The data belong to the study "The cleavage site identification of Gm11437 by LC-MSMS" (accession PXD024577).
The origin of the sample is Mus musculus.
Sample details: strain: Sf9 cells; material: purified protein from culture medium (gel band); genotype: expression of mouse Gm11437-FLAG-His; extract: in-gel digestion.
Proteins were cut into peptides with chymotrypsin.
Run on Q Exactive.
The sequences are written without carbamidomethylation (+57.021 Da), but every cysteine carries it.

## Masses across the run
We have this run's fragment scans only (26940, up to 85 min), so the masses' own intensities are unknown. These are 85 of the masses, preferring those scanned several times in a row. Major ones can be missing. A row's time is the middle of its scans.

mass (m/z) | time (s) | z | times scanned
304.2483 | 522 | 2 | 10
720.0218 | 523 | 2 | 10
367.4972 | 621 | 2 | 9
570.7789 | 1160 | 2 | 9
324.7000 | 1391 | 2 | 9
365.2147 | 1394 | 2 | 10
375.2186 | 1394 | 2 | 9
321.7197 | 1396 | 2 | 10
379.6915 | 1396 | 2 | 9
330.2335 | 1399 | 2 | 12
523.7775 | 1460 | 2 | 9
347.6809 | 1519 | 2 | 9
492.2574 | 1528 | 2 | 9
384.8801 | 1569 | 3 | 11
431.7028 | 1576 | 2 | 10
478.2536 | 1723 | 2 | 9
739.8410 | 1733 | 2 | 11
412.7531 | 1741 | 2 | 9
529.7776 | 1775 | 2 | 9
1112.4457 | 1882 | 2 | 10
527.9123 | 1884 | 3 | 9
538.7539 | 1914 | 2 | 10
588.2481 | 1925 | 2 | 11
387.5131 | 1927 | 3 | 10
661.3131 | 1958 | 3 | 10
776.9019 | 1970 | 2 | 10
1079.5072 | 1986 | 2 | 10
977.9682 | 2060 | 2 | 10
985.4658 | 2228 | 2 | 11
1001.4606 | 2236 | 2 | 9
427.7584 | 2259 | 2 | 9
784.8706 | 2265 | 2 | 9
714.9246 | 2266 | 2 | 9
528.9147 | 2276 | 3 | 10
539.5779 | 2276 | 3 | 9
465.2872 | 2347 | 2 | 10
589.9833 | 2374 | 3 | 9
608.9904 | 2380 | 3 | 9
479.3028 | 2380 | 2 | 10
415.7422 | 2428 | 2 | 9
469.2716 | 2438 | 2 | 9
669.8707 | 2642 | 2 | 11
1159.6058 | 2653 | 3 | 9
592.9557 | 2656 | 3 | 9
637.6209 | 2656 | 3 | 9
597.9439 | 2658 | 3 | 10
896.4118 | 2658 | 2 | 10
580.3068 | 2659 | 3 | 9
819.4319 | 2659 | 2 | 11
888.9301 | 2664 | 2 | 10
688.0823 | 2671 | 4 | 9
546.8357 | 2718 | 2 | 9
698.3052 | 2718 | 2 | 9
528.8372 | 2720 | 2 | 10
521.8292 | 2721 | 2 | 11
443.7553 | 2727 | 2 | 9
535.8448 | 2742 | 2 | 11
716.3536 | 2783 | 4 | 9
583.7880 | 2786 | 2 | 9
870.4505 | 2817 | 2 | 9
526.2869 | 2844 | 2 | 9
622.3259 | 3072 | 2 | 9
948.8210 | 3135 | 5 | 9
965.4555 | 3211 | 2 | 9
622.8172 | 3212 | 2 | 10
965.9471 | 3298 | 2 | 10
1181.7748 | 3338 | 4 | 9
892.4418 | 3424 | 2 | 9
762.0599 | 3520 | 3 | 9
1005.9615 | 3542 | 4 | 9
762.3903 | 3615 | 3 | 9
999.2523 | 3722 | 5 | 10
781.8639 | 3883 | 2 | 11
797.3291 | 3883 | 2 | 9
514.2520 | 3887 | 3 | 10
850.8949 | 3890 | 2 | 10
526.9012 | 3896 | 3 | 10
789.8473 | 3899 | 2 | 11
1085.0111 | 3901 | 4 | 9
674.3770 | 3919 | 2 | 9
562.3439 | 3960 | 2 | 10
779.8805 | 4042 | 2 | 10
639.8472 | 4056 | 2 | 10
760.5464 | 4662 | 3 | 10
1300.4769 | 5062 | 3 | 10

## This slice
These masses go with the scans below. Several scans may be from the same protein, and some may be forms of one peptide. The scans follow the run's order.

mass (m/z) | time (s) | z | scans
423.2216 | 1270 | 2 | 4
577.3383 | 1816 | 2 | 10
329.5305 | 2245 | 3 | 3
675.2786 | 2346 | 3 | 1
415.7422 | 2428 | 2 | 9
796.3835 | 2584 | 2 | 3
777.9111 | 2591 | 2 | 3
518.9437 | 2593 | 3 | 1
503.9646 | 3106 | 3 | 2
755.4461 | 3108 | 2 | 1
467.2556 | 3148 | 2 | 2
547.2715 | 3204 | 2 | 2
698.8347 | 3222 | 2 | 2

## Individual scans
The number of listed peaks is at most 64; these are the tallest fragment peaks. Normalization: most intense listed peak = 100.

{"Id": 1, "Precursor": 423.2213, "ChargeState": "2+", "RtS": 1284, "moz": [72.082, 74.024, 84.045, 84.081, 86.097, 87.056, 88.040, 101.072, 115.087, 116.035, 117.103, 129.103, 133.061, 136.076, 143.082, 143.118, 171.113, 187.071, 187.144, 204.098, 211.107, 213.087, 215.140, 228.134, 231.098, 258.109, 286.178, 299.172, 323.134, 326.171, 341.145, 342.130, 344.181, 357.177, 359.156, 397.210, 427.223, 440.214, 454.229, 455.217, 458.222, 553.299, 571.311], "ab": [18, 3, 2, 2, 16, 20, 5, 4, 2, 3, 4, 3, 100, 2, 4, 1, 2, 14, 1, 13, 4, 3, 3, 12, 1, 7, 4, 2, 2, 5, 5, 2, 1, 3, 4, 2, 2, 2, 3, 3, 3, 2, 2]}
Possible identities:
1. VQETLAAN - 99%
Source protein: Chymotrypsinogen B (P00767, Bos taurus), a common contaminant
Peak labels:
* 72.082 = V immonium
* 84.045 = E-H2O immonium
* 86.097 = L/I immonium
* 87.056 = N immonium
* 101.072 = Q immonium
* 115.087 = internal AA-CO
* 116.035 = y1-NH3+
* 133.061 = y1+
* 143.082 = internal AA
* 187.071 = y2-NH3+
* 187.144 = internal TL-CO
* 204.098 = y2+
* 211.107 = b2-NH3+
* 213.087 = internal ET-H2O
* 215.140 = internal TL
* 228.134 = b2+
* 231.098 = internal ET
* 258.109 = y3-NH3+
* 286.178 = internal TLA
* 326.171 = internal ETL-H2O
* 341.145 = internal QET-H2O
* 344.181 = internal ETL
* 357.177 = b3+
* 359.156 = internal QET
* 440.214 = b4-H2O+
* 458.222 = b4+
* 553.299 = b5-H2O+
* 571.311 = b5+

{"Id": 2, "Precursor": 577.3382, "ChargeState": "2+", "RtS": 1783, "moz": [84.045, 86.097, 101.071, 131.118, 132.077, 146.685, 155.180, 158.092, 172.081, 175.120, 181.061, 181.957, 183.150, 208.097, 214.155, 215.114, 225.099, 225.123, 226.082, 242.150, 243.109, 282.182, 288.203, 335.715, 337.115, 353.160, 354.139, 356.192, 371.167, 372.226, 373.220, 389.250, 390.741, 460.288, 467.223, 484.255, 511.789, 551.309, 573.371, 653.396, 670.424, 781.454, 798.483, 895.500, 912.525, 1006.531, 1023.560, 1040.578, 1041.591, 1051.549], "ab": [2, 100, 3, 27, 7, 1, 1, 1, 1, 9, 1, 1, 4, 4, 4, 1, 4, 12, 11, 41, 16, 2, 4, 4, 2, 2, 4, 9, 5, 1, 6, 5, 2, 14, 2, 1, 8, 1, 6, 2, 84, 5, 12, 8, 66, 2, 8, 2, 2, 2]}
Possible identities:
1. IQNQPIATLR - 99%
Source protein: Uncharacterized protein C17orf78 homolog (Gm11437, Q5QR91)
Peak labels:
* 84.045 = Q-NH3 immonium
* 86.097 = L/I immonium
* 101.071 = Q immonium
* 158.092 = y1-NH3+
* 175.120 = y1+
* 214.155 = a2+
* 215.114 = internal QN-CO
* 225.123 = b2-NH3+
* 242.150 = b2+
* 243.109 = internal QN
* 282.182 = internal PIA
* 288.203 = y2+
* 335.715 = y6++
* 356.192 = b3+
* 371.167 = internal QNQ
* 372.226 = y3-NH3+
* 389.250 = y3+
* 390.741 = y7-H2O++
* 460.288 = y4+
* 467.223 = b4-NH3+
* 484.255 = b4+
* 511.789 = y9-H2O++
* 573.371 = y5+
* 653.396 = y6-NH3+
* 670.424 = y6+
* 781.454 = y7-NH3+
* 798.483 = y7+
* 895.500 = y8-NH3+
* 912.525 = y8+
* 1023.560 = y9-NH3+
* 1040.578 = y9+

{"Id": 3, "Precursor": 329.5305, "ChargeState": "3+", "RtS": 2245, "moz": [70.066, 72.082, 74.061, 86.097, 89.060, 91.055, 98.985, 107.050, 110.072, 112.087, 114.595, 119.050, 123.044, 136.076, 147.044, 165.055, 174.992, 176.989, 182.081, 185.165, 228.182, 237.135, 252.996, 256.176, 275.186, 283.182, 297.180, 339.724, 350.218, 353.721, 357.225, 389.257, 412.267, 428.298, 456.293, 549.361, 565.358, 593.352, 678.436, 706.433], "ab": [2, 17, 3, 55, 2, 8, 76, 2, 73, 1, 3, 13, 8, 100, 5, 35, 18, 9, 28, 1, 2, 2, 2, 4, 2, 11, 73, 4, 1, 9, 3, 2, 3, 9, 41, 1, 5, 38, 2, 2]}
Possible identities:
1. RVTVHLVY - 99%
Source protein: Uncharacterized protein C17orf78 homolog (Gm11437, Q5QR91)
Peak labels:
* 72.082 = V immonium
* 74.061 = T immonium
* 86.097 = L/I immonium
* 110.072 = H immonium
* 112.087 = R-NH3 immonium
* 136.076 = Y immonium
* 182.081 = y1+
* 228.182 = a2+
* 237.135 = internal VH
* 256.176 = b2+
* 297.180 = b5++
* 350.218 = internal VHL
* 353.721 = b6++
* 357.225 = b3+
* 428.298 = a4+
* 456.293 = b4+
* 565.358 = a5+
* 593.352 = b5+
* 706.433 = b6+

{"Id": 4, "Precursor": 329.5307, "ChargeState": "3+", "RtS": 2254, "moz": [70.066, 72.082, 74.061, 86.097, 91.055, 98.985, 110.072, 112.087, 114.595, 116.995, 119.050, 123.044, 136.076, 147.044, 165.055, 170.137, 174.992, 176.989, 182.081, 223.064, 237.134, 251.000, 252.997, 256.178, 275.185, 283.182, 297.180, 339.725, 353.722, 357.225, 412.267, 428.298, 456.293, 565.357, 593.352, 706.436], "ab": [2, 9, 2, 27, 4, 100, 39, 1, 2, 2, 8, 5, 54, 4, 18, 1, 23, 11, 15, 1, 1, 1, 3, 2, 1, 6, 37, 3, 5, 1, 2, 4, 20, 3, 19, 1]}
Same precursor as scan 3 and at about the same time. Recurring here: scan 3's b2+, b3+, b4+, b5+, b5++, b6+, b6++ and y1+.
Possible identities:
1. RVTVHLVY - 99%
Source protein: Uncharacterized protein C17orf78 homolog (Gm11437, Q5QR91)
Peak labels:
* 72.082 = V immonium
* 74.061 = T immonium
* 86.097 = L/I immonium
* 110.072 = H immonium
* 112.087 = R-NH3 immonium
* 136.076 = Y immonium
* 182.081 = y1+
* 237.134 = internal VH
* 256.178 = b2+
* 297.180 = b5++
* 353.722 = b6++
* 357.225 = b3+
* 428.298 = a4+
* 456.293 = b4+
* 565.357 = a5+
* 593.352 = b5+
* 706.436 = b6+

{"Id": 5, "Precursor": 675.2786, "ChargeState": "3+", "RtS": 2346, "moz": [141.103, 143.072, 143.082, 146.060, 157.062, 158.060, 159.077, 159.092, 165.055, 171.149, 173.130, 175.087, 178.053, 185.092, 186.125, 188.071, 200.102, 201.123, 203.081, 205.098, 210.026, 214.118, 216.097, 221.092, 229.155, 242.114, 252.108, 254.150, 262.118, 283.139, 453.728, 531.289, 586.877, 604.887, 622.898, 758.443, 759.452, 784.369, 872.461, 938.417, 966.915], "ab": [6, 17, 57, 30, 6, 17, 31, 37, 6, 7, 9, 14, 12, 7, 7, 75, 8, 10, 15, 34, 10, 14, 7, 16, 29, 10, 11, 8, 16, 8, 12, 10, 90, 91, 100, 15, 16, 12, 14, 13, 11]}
Possible identities: none found

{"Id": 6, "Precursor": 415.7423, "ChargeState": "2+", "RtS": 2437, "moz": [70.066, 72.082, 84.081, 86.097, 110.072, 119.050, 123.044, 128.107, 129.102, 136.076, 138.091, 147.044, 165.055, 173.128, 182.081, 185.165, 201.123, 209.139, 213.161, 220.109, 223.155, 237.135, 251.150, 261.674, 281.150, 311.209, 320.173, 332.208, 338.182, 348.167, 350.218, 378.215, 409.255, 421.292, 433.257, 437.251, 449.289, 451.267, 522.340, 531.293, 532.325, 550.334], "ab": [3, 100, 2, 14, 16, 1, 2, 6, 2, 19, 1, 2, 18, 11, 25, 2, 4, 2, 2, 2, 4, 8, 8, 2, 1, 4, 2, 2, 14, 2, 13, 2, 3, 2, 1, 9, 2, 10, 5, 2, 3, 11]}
Relative to scan 3, the neutral mass is about 156.10 Da lighter. The peaks in common include that scan's y1+. Shifted by that mass: that scan's b3+ to 201.123 (b2+ here), b5+ to 437.251 (b4+ here), b6+ to 550.334 (b5+ here).
Possible identities:
1. VTVHLVY - 99%
Source protein: Uncharacterized protein C17orf78 homolog (Gm11437, Q5QR91)
Peak labels:
* 72.082 = V immonium
* 86.097 = L/I immonium
* 110.072 = H immonium
* 136.076 = Y immonium
* 173.128 = a2+
* 182.081 = y1+
* 185.165 = internal LV-CO
* 201.123 = b2+
* 209.139 = internal VH-CO
* 213.161 = internal LV
* 223.155 = internal HL-CO
* 237.135 = internal VH
* 251.150 = internal HL
* 281.150 = y2+
* 320.173 = internal TVH-H2O
* 338.182 = internal TVH
* 350.218 = internal VHL
* 409.255 = a4+
* 437.251 = b4+
* 449.289 = internal VHLV
* 451.267 = internal TVHL
* 522.340 = a5+
* 531.293 = y4+
* 532.325 = b5-H2O+
* 550.334 = b5+

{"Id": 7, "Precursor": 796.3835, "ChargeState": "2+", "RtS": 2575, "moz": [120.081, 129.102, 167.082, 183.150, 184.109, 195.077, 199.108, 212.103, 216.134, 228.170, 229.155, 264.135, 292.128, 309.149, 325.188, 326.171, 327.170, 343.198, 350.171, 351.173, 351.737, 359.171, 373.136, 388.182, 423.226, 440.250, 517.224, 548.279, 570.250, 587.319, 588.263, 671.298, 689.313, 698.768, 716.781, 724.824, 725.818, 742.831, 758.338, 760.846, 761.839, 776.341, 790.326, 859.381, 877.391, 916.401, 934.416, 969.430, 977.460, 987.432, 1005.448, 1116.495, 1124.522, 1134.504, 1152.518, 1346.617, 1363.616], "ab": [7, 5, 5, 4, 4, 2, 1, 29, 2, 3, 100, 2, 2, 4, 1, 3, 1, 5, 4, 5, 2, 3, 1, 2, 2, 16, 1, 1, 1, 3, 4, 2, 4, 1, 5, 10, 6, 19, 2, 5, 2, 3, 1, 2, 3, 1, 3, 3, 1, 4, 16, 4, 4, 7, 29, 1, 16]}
Possible identities:
1. SKGDEATSTGAFPNPL - 99%
Source protein: Uncharacterized protein C17orf78 homolog (Gm11437, Q5QR91)
Peak labels:
* 120.081 = F immonium
* 184.109 = internal PN-CO
* 199.108 = b2-NH3+
* 212.103 = internal PN
* 216.134 = b2+
* 229.155 = y2+
* 325.188 = y3-H2O+
* 326.171 = y3-NH3+
* 343.198 = y3+
* 359.171 = internal FPN
* 373.136 = internal GDEA
* 388.182 = b4+
* 423.226 = y4-NH3+
* 440.250 = y4+
* 517.224 = b5+
* 570.250 = b6-H2O+
* 587.319 = y5+
* 588.263 = b6+
* 671.298 = b7-H2O+
* 689.313 = b7+
* 758.338 = b8-H2O+
* 776.341 = b8+
* 859.381 = b9-H2O+
* 877.391 = b9+
* 916.401 = b10-H2O+
* 934.416 = b10+
* 977.460 = a11+
* 987.432 = b11-H2O+
* 1005.448 = b11+
* 1124.522 = a12+
* 1134.504 = b12-H2O+
* 1152.518 = b12+
* 1363.616 = b14+

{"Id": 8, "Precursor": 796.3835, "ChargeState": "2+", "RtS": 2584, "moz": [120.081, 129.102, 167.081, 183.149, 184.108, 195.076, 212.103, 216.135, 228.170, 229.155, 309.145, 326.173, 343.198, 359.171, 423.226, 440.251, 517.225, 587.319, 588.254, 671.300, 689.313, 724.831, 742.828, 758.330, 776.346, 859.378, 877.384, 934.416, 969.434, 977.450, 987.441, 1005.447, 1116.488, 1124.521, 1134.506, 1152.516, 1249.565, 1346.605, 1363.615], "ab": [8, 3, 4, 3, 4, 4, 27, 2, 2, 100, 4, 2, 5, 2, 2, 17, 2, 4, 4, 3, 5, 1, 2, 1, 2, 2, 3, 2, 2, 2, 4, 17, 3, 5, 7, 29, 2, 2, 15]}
The same precursor as scan 7 and at about the same time. The peaks in common include that scan's b10+, b11+, b12+, b14+, y2+, y3+, y4+ and y5+.
Possible identities:
1. SKGDEATSTGAFPNPL - 99%
Source protein: Uncharacterized protein C17orf78 homolog (Gm11437, Q5QR91)
Peak labels:
* 120.081 = F immonium
* 184.108 = internal PN-CO
* 212.103 = internal PN
* 216.135 = b2+
* 229.155 = y2+
* 326.173 = y3-NH3+
* 343.198 = y3+
* 359.171 = internal FPN
* 423.226 = y4-NH3+
* 440.251 = y4+
* 517.225 = b5+
* 587.319 = y5+
* 671.300 = b7-H2O+
* 689.313 = b7+
* 758.330 = b8-H2O+
* 776.346 = b8+
* 859.378 = b9-H2O+
* 877.384 = b9+
* 934.416 = b10+
* 977.450 = a11+
* 987.441 = b11-H2O+
* 1005.447 = b11+
* 1124.521 = a12+
* 1134.506 = b12-H2O+
* 1152.516 = b12+
* 1249.565 = b13+
* 1363.615 = b14+

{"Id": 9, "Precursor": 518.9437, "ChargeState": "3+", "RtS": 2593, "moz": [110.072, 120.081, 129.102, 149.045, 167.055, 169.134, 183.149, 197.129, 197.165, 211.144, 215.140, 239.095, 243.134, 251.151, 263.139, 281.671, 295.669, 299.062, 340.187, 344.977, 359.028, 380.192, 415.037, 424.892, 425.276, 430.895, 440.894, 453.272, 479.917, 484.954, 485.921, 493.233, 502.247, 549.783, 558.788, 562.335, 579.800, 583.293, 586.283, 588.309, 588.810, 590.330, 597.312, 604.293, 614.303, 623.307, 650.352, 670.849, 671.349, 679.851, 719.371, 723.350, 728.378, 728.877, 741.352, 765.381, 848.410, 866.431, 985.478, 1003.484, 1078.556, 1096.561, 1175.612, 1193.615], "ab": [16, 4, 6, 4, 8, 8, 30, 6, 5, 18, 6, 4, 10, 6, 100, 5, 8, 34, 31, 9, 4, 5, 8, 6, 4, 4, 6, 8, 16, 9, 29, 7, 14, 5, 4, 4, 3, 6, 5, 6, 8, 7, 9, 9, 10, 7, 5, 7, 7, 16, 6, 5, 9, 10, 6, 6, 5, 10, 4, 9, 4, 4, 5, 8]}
Possible identities:
1. VPLEIHTDTKGTPF - 99%
Source protein: Uncharacterized protein C17orf78 homolog (Gm11437, Q5QR91)
Peak labels:
* 110.072 = H immonium
* 120.081 = F immonium
* 169.134 = a2+
* 183.149 = internal PL-CO
* 197.129 = b2+
* 211.144 = internal PL
* 215.140 = internal LE-CO
* 243.134 = internal LE
* 251.151 = internal IH
* 263.139 = y2+
* 340.187 = internal PLE
* 380.192 = internal EIH
* 453.272 = internal PLEI
* 485.921 = y13+++
* 502.247 = y9++
* 549.783 = y10-H2O++
* 558.788 = y10++
* 590.330 = internal PLEIH
* 614.303 = y11-H2O++
* 623.307 = y11++
* 650.352 = y6+
* 670.849 = y12-H2O++
* 671.349 = y12-H2O++ isotope
* 679.851 = y12++
* 719.371 = y13-H2O++
* 728.378 = y13++
* 728.877 = y13++ isotope
* 765.381 = y7+
* 848.410 = y8-H2O+
* 866.431 = y8+
* 985.478 = y9-H2O+
* 1003.484 = y9+

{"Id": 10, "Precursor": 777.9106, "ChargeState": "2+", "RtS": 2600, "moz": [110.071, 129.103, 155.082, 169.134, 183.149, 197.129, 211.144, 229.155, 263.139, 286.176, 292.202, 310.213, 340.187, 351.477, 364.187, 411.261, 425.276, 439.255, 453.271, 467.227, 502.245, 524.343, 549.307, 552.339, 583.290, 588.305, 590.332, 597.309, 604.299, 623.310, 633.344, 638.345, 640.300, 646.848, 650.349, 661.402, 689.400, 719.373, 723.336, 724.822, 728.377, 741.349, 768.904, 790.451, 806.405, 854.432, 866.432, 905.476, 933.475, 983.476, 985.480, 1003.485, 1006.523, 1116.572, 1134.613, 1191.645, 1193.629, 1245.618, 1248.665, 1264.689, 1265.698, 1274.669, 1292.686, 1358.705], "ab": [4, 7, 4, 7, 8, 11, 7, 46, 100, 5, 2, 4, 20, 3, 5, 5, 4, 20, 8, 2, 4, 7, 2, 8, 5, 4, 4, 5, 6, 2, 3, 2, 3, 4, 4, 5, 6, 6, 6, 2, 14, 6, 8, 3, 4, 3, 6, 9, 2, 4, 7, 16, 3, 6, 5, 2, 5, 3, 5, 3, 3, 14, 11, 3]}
The same neutral mass as scan 9, in a different charge state and at about the same time. Recurring here: that scan's b2+, y2+, y6+, y8+, y9+, y9++, y11++ and y13++.
Possible identities:
1. VPLEIHTDTKGTPF - 99%
Source protein: Uncharacterized protein C17orf78 homolog (Gm11437, Q5QR91)
Peak labels:
* 110.071 = H immonium
* 169.134 = a2+
* 183.149 = internal PL-CO
* 197.129 = b2+
* 211.144 = internal PL
* 263.139 = y2+
* 292.202 = b3-H2O+
* 310.213 = b3+
* 340.187 = internal PLE
* 364.187 = y3+
* 411.261 = a4+
* 439.255 = b4+
* 453.271 = internal PLEI
* 467.227 = internal IHTD
* 502.245 = y9++
* 524.343 = a5+
* 549.307 = y5+
* 552.339 = b5+
* 590.332 = internal PLEIH
* 623.310 = y11++
* 646.848 = b12++
* 650.349 = y6+
* 661.402 = a6+
* 689.400 = b6+
* 719.373 = y13-H2O++
* 728.377 = y13++
* 768.904 = prec-H2O++
* 790.451 = b7+
* 866.432 = y8+
* 905.476 = b8+
* 985.480 = y9-H2O+
* 1003.485 = y9+
* 1006.523 = b9+
* 1116.572 = y10+
* 1134.613 = b10+
* 1191.645 = b11+
* 1245.618 = y11+
* 1264.689 = a12+
* 1265.698 = a12+ isotope
* 1274.669 = b12-H2O+
* 1292.686 = b12+
* 1358.705 = y12+

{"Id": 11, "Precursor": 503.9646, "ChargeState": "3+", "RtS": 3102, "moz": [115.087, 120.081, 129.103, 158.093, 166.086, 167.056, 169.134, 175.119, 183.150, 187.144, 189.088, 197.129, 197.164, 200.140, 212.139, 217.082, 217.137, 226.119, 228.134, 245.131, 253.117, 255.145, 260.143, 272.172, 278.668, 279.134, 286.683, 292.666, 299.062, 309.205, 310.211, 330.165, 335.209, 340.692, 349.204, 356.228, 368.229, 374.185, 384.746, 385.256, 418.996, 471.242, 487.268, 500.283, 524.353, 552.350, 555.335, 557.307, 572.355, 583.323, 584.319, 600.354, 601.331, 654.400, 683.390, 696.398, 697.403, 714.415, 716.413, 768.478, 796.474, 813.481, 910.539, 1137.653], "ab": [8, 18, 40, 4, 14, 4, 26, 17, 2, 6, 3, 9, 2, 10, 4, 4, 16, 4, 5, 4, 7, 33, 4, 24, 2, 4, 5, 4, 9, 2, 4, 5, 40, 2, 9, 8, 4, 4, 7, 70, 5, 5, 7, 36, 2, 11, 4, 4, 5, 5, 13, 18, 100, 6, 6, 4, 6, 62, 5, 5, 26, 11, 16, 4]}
Possible identities:
1. IMKNLPVITDLPR - 99%
Source protein: Uncharacterized protein C17orf78 homolog (Gm11437, Q5QR91)
Peak labels:
* 158.093 = y1-NH3+
* 169.134 = internal PV-CO
* 175.119 = y1+
* 189.088 = internal TD-CO
* 197.129 = internal PV
* 200.140 = internal NL-CO
* 217.082 = internal TD
* 217.137 = a2+
* 228.134 = internal NL
* 245.131 = b2+
* 255.145 = y2-NH3+
* 260.143 = internal MK
* 272.172 = y2+
* 310.211 = internal LPV
* 330.165 = internal ITD
* 340.692 = b6-NH3++
* 349.204 = b6++
* 356.228 = internal KNL
* 368.229 = y3-NH3+
* 374.185 = internal MKN
* 385.256 = y3+
* 487.268 = b4+
* 500.283 = y4+
* 572.355 = a5+
* 583.323 = b5-NH3+
* 600.354 = b5+
* 601.331 = y5+
* 696.398 = y6-H2O+
* 697.403 = b6+
* 714.415 = y6+
* 768.478 = a7+
* 796.474 = b7+
* 813.481 = y7+
* 910.539 = y8+
* 1137.653 = y10+

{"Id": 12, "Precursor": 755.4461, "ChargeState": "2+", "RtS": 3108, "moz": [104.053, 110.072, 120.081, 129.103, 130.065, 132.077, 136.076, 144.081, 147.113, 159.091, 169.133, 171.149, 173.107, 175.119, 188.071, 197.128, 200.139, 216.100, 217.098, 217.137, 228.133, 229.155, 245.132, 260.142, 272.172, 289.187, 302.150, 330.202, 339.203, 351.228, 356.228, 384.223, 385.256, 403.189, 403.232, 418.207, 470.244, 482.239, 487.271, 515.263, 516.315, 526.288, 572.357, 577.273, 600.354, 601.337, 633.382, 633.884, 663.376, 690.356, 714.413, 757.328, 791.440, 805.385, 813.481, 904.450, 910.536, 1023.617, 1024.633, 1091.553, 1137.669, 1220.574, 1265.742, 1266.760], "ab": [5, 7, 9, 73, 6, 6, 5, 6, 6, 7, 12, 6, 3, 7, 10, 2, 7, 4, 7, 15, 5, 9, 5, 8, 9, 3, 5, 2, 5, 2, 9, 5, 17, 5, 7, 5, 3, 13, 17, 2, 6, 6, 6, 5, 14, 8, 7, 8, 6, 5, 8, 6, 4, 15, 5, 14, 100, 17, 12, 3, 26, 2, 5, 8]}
Same neutral mass as scan 11, at another charge and at about the same time. The peaks in common include that scan's b5+, y1+, y2+, y3+, y6+, y7+, y8+ and y10+.
Possible identities:
1. IMKNLPVITDLPR - 99%
Source protein: Uncharacterized protein C17orf78 homolog (Gm11437, Q5QR91)
Peak labels:
* 104.053 = M immonium
* 169.133 = internal PV-CO
* 175.119 = y1+
* 197.128 = internal PV
* 200.139 = internal NL-CO
* 217.137 = a2+
* 228.133 = internal NL
* 245.132 = b2+
* 260.142 = internal MK
* 272.172 = y2+
* 356.228 = internal KNL
* 385.256 = y3+
* 470.244 = b4-NH3+
* 487.271 = b4+
* 526.288 = internal PVITD
* 572.357 = a5+
* 600.354 = b5+
* 633.382 = y11++
* 633.884 = y11++ isotope
* 714.413 = y6+
* 813.481 = y7+
* 910.536 = y8+
* 1023.617 = y9+
* 1137.669 = y10+

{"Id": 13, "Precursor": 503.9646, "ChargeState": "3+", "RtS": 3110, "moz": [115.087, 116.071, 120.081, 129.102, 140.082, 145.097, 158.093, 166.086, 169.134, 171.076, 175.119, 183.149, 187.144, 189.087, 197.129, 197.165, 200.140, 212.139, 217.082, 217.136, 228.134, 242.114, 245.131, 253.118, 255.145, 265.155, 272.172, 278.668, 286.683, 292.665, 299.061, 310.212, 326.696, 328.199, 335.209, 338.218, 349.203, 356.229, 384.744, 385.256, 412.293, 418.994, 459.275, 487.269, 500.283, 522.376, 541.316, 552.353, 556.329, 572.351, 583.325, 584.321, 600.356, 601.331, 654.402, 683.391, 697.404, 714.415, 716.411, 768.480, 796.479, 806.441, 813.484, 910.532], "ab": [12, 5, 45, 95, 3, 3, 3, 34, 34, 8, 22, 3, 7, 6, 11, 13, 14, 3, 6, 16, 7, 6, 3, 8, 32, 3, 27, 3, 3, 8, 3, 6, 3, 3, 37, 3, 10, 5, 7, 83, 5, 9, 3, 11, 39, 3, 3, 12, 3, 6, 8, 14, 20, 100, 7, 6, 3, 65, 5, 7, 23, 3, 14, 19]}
Same precursor as scan 11 and at about the same time. Recurring here: that scan's y1+, y2+, y3+, y4+, y5+, y6+, y7+ and y8+.
Possible identities:
1. IMKNLPVITDLPR - 99%
Source protein: Uncharacterized protein C17orf78 homolog (Gm11437, Q5QR91)
Peak labels:
* 158.093 = y1-NH3+
* 169.134 = internal PV-CO
* 175.119 = y1+
* 189.087 = internal TD-CO
* 197.129 = internal PV
* 200.140 = internal NL-CO
* 217.082 = internal TD
* 217.136 = a2+
* 228.134 = internal NL
* 245.131 = b2+
* 255.145 = y2-NH3+
* 272.172 = y2+
* 310.212 = internal LPV
* 349.203 = b6++
* 356.229 = internal KNL
* 385.256 = y3+
* 459.275 = a4+
* 487.269 = b4+
* 500.283 = y4+
* 583.325 = b5-NH3+
* 600.356 = b5+
* 601.331 = y5+
* 697.404 = b6+
* 714.415 = y6+
* 768.480 = a7+
* 796.479 = b7+
* 813.484 = y7+
* 910.532 = y8+

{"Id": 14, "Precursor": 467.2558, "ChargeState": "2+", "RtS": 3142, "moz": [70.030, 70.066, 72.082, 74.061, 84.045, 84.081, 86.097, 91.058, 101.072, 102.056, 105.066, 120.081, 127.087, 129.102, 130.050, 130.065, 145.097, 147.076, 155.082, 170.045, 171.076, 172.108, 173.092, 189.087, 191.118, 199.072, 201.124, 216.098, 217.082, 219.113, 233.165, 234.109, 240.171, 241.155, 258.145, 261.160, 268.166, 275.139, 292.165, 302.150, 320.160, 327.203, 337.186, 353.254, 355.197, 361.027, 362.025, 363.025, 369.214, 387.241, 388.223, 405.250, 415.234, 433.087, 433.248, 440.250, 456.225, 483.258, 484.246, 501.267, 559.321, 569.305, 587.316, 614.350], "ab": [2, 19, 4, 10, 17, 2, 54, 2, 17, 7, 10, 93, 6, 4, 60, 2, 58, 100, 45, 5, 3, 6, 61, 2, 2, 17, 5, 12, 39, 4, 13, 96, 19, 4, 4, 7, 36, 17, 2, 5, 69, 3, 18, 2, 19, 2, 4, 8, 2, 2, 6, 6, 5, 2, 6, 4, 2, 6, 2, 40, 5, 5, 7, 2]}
Possible identities:
1. TAFLPGISQ - 99%
Source protein: Uncharacterized protein C17orf78 homolog (Gm11437, Q5QR91)
Peak labels:
* 70.066 = P immonium
* 74.061 = a1+
* 84.045 = Q-NH3 immonium
* 86.097 = L/I immonium
* 101.072 = Q immonium
* 120.081 = F immonium
* 130.050 = y1-NH3+
* 145.097 = a2+
* 147.076 = y1+
* 155.082 = b2-H2O+
* 173.092 = b2+
* 191.118 = internal AF-CO
* 201.124 = internal IS
* 216.098 = y2-H2O+
* 217.082 = y2-NH3+
* 219.113 = internal AF
* 233.165 = internal FL-CO
* 234.109 = y2+
* 258.145 = internal GIS
* 261.160 = internal FL
* 268.166 = internal LPG
* 292.165 = a3+
* 302.150 = b3-H2O+
* 320.160 = b3+
* 355.197 = internal PGIS
* 405.250 = a4+
* 415.234 = b4-H2O+
* 433.248 = b4+
* 483.258 = y5-H2O+
* 501.267 = y5+
* 559.321 = a6+
* 569.305 = b6-H2O+
* 587.316 = b6+
* 614.350 = y6+

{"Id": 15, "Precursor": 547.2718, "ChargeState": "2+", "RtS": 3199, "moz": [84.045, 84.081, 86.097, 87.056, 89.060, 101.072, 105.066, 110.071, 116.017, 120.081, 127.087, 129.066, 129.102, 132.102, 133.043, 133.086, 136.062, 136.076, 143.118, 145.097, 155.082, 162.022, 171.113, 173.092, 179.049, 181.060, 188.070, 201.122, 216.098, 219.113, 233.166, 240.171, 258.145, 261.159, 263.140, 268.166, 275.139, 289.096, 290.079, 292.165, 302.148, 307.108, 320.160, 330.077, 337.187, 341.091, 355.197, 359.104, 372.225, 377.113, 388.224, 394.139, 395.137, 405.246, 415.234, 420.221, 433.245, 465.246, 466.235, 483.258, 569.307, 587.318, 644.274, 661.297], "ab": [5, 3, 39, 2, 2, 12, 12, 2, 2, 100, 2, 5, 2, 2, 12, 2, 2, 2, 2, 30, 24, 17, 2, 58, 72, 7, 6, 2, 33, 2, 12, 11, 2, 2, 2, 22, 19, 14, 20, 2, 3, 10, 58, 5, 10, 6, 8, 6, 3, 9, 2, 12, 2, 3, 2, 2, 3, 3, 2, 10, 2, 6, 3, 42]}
Compared with scan 14, this peptide measures about 160.03 Da heavier. Recurring here: scan 14's b2+, b3+, b4+ and b6+. Moved by the same mass: scan 14's y1+ to 307.108 (y2+ here), y2+ to 394.139 (y3+ here), y5+ to 661.297 (y6+ here).
Possible identities:
1. TAFLPGISQC - 99%
Source protein: Uncharacterized protein C17orf78 homolog (Gm11437, Q5QR91)
Peak labels:
* 84.045 = Q-NH3 immonium
* 86.097 = L/I immonium
* 101.072 = Q immonium
* 120.081 = F immonium
* 133.043 = C(cam) immonium
* 143.118 = internal GI-CO
* 145.097 = a2+
* 155.082 = b2-H2O+
* 171.113 = internal GI
* 173.092 = b2+
* 179.049 = y1+
* 201.122 = internal IS
* 216.098 = internal SQ
* 219.113 = internal AF
* 233.166 = internal FL-CO
* 258.145 = internal GIS
* 261.159 = internal FL
* 268.166 = internal LPG
* 289.096 = y2-H2O+
* 290.079 = y2-NH3+
* 292.165 = a3+
* 302.148 = b3-H2O+
* 307.108 = y2+
* 320.160 = b3+
* 355.197 = internal PGIS
* 377.113 = y3-NH3+
* 394.139 = y3+
* 405.246 = a4+
* 415.234 = b4-H2O+
* 433.245 = b4+
* 483.258 = internal PGISQ
* 569.307 = b6-H2O+
* 587.318 = b6+
* 644.274 = y6-NH3+
* 661.297 = y6+

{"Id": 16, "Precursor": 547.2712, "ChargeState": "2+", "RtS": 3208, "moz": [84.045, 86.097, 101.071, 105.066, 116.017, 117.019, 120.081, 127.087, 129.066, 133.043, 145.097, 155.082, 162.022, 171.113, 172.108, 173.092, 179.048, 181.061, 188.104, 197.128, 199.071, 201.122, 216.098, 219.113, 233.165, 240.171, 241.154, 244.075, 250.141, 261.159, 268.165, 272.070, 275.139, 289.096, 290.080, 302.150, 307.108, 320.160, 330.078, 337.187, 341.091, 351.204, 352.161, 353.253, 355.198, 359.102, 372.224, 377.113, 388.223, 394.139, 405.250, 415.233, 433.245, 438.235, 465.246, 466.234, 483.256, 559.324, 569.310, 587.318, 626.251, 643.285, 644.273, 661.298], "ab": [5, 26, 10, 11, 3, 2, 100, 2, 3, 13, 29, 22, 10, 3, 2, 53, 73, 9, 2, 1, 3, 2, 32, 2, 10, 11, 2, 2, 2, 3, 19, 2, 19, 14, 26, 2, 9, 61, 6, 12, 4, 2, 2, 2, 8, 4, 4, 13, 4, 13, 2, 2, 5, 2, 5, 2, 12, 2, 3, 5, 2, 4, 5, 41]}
Same precursor as scan 15 and at about the same time. Recurring here: that scan's b2+, b3+, b4+, b6+, y1+, y2+, y3+ and y6+.
Possible identities:
1. TAFLPGISQC - 99%
Source protein: Uncharacterized protein C17orf78 homolog (Gm11437, Q5QR91)
Peak labels:
* 84.045 = Q-NH3 immonium
* 86.097 = L/I immonium
* 101.071 = Q immonium
* 120.081 = F immonium
* 133.043 = C(cam) immonium
* 145.097 = a2+
* 155.082 = b2-H2O+
* 171.113 = internal GI
* 173.092 = b2+
* 179.048 = y1+
* 188.104 = internal SQ-CO
* 201.122 = internal IS
* 216.098 = internal SQ
* 219.113 = internal AF
* 233.165 = internal FL-CO
* 261.159 = internal FL
* 268.165 = internal LPG
* 289.096 = y2-H2O+
* 290.080 = y2-NH3+
* 302.150 = b3-H2O+
* 307.108 = y2+
* 320.160 = b3+
* 355.198 = internal PGIS
* 377.113 = y3-NH3+
* 394.139 = y3+
* 405.250 = a4+
* 415.233 = b4-H2O+
* 433.245 = b4+
* 483.256 = internal PGISQ
* 559.324 = a6+
* 569.310 = b6-H2O+
* 587.318 = b6+
* 643.285 = y6-H2O+
* 644.273 = y6-NH3+
* 661.298 = y6+

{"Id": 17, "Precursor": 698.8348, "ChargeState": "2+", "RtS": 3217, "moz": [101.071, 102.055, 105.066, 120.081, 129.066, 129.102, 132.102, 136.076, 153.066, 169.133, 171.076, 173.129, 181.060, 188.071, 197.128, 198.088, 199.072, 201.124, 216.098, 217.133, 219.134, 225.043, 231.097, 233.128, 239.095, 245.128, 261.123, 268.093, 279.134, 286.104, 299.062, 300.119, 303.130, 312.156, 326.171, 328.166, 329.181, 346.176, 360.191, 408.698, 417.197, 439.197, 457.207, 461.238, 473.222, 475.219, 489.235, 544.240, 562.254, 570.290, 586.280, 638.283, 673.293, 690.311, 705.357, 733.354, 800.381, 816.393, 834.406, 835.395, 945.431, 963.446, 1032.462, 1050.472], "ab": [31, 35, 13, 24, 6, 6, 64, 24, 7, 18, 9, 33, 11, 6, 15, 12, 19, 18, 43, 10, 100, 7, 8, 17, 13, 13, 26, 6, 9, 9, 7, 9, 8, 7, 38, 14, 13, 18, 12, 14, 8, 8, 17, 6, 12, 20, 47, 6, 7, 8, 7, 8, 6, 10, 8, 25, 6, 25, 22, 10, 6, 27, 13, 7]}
Possible identities:
1. YPVEPFTESQSL - 98%
Source protein: Beta-casein (CSN2, P02666, Bos taurus), a common contaminant
Peak labels:
* 101.071 = Q immonium
* 102.055 = E immonium
* 120.081 = F immonium
* 132.102 = y1+
* 136.076 = Y immonium
* 169.133 = internal PV-CO
* 197.128 = internal PV
* 198.088 = internal SQ-H2O
* 201.124 = y2-H2O+
* 216.098 = internal SQ
* 217.133 = internal PF-CO
* 219.134 = y2+
* 231.097 = internal TE
* 233.128 = a2+
* 245.128 = internal PF
* 261.123 = b2+
* 303.130 = internal SQS
* 326.171 = internal PVE
* 328.166 = internal PFT-H2O
* 329.181 = y3-H2O+
* 346.176 = internal PFT
* 360.191 = b3+
* 417.197 = y4-NH3+
* 461.238 = a4+
* 475.219 = internal EPFT
* 489.235 = b4+
* 562.254 = internal PFTES
* 570.290 = internal PVEPF
* 690.311 = internal PFTESQ
* 705.357 = a6+
* 733.354 = b6+
* 816.393 = b7-H2O+
* 834.406 = b7+
* 945.431 = b8-H2O+
* 963.446 = b8+
* 1032.462 = b9-H2O+
* 1050.472 = b9+

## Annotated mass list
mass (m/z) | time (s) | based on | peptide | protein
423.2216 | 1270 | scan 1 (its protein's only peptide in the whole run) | VQETLAAN | Chymotrypsinogen B (P00767) of Bos taurus, a contaminant (rests on one peptide)
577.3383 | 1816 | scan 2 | IQNQPIATLR | Gm11437
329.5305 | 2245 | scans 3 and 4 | RVTVHLVY | Gm11437
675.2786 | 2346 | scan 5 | not assigned | -
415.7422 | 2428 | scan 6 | VTVHLVY | Gm11437
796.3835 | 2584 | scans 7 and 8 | SKGDEATSTGAFPNPL | Gm11437
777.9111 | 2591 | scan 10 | VPLEIHTDTKGTPF | Gm11437
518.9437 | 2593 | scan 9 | VPLEIHTDTKGTPF | Gm11437
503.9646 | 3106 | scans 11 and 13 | IMKNLPVITDLPR | Gm11437
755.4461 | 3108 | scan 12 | IMKNLPVITDLPR | Gm11437
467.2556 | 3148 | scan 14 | TAFLPGISQ | Gm11437
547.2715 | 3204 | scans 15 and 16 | TAFLPGISQC | Gm11437
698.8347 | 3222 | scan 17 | YPVEPFTESQSL | CSN2 of Bos taurus, a contaminant

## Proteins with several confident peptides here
- Scans 2, 3, 4, 6, 7, 8, 9, 10, 11, 12, 13, 14, 15 and 16: 8 peptides of Uncharacterized protein C17orf78 homolog (Gm11437, Q5QR91). These scans cover residues 49-72, 79-86, 96-108, 131-140 and 166-181 of its 290 residues.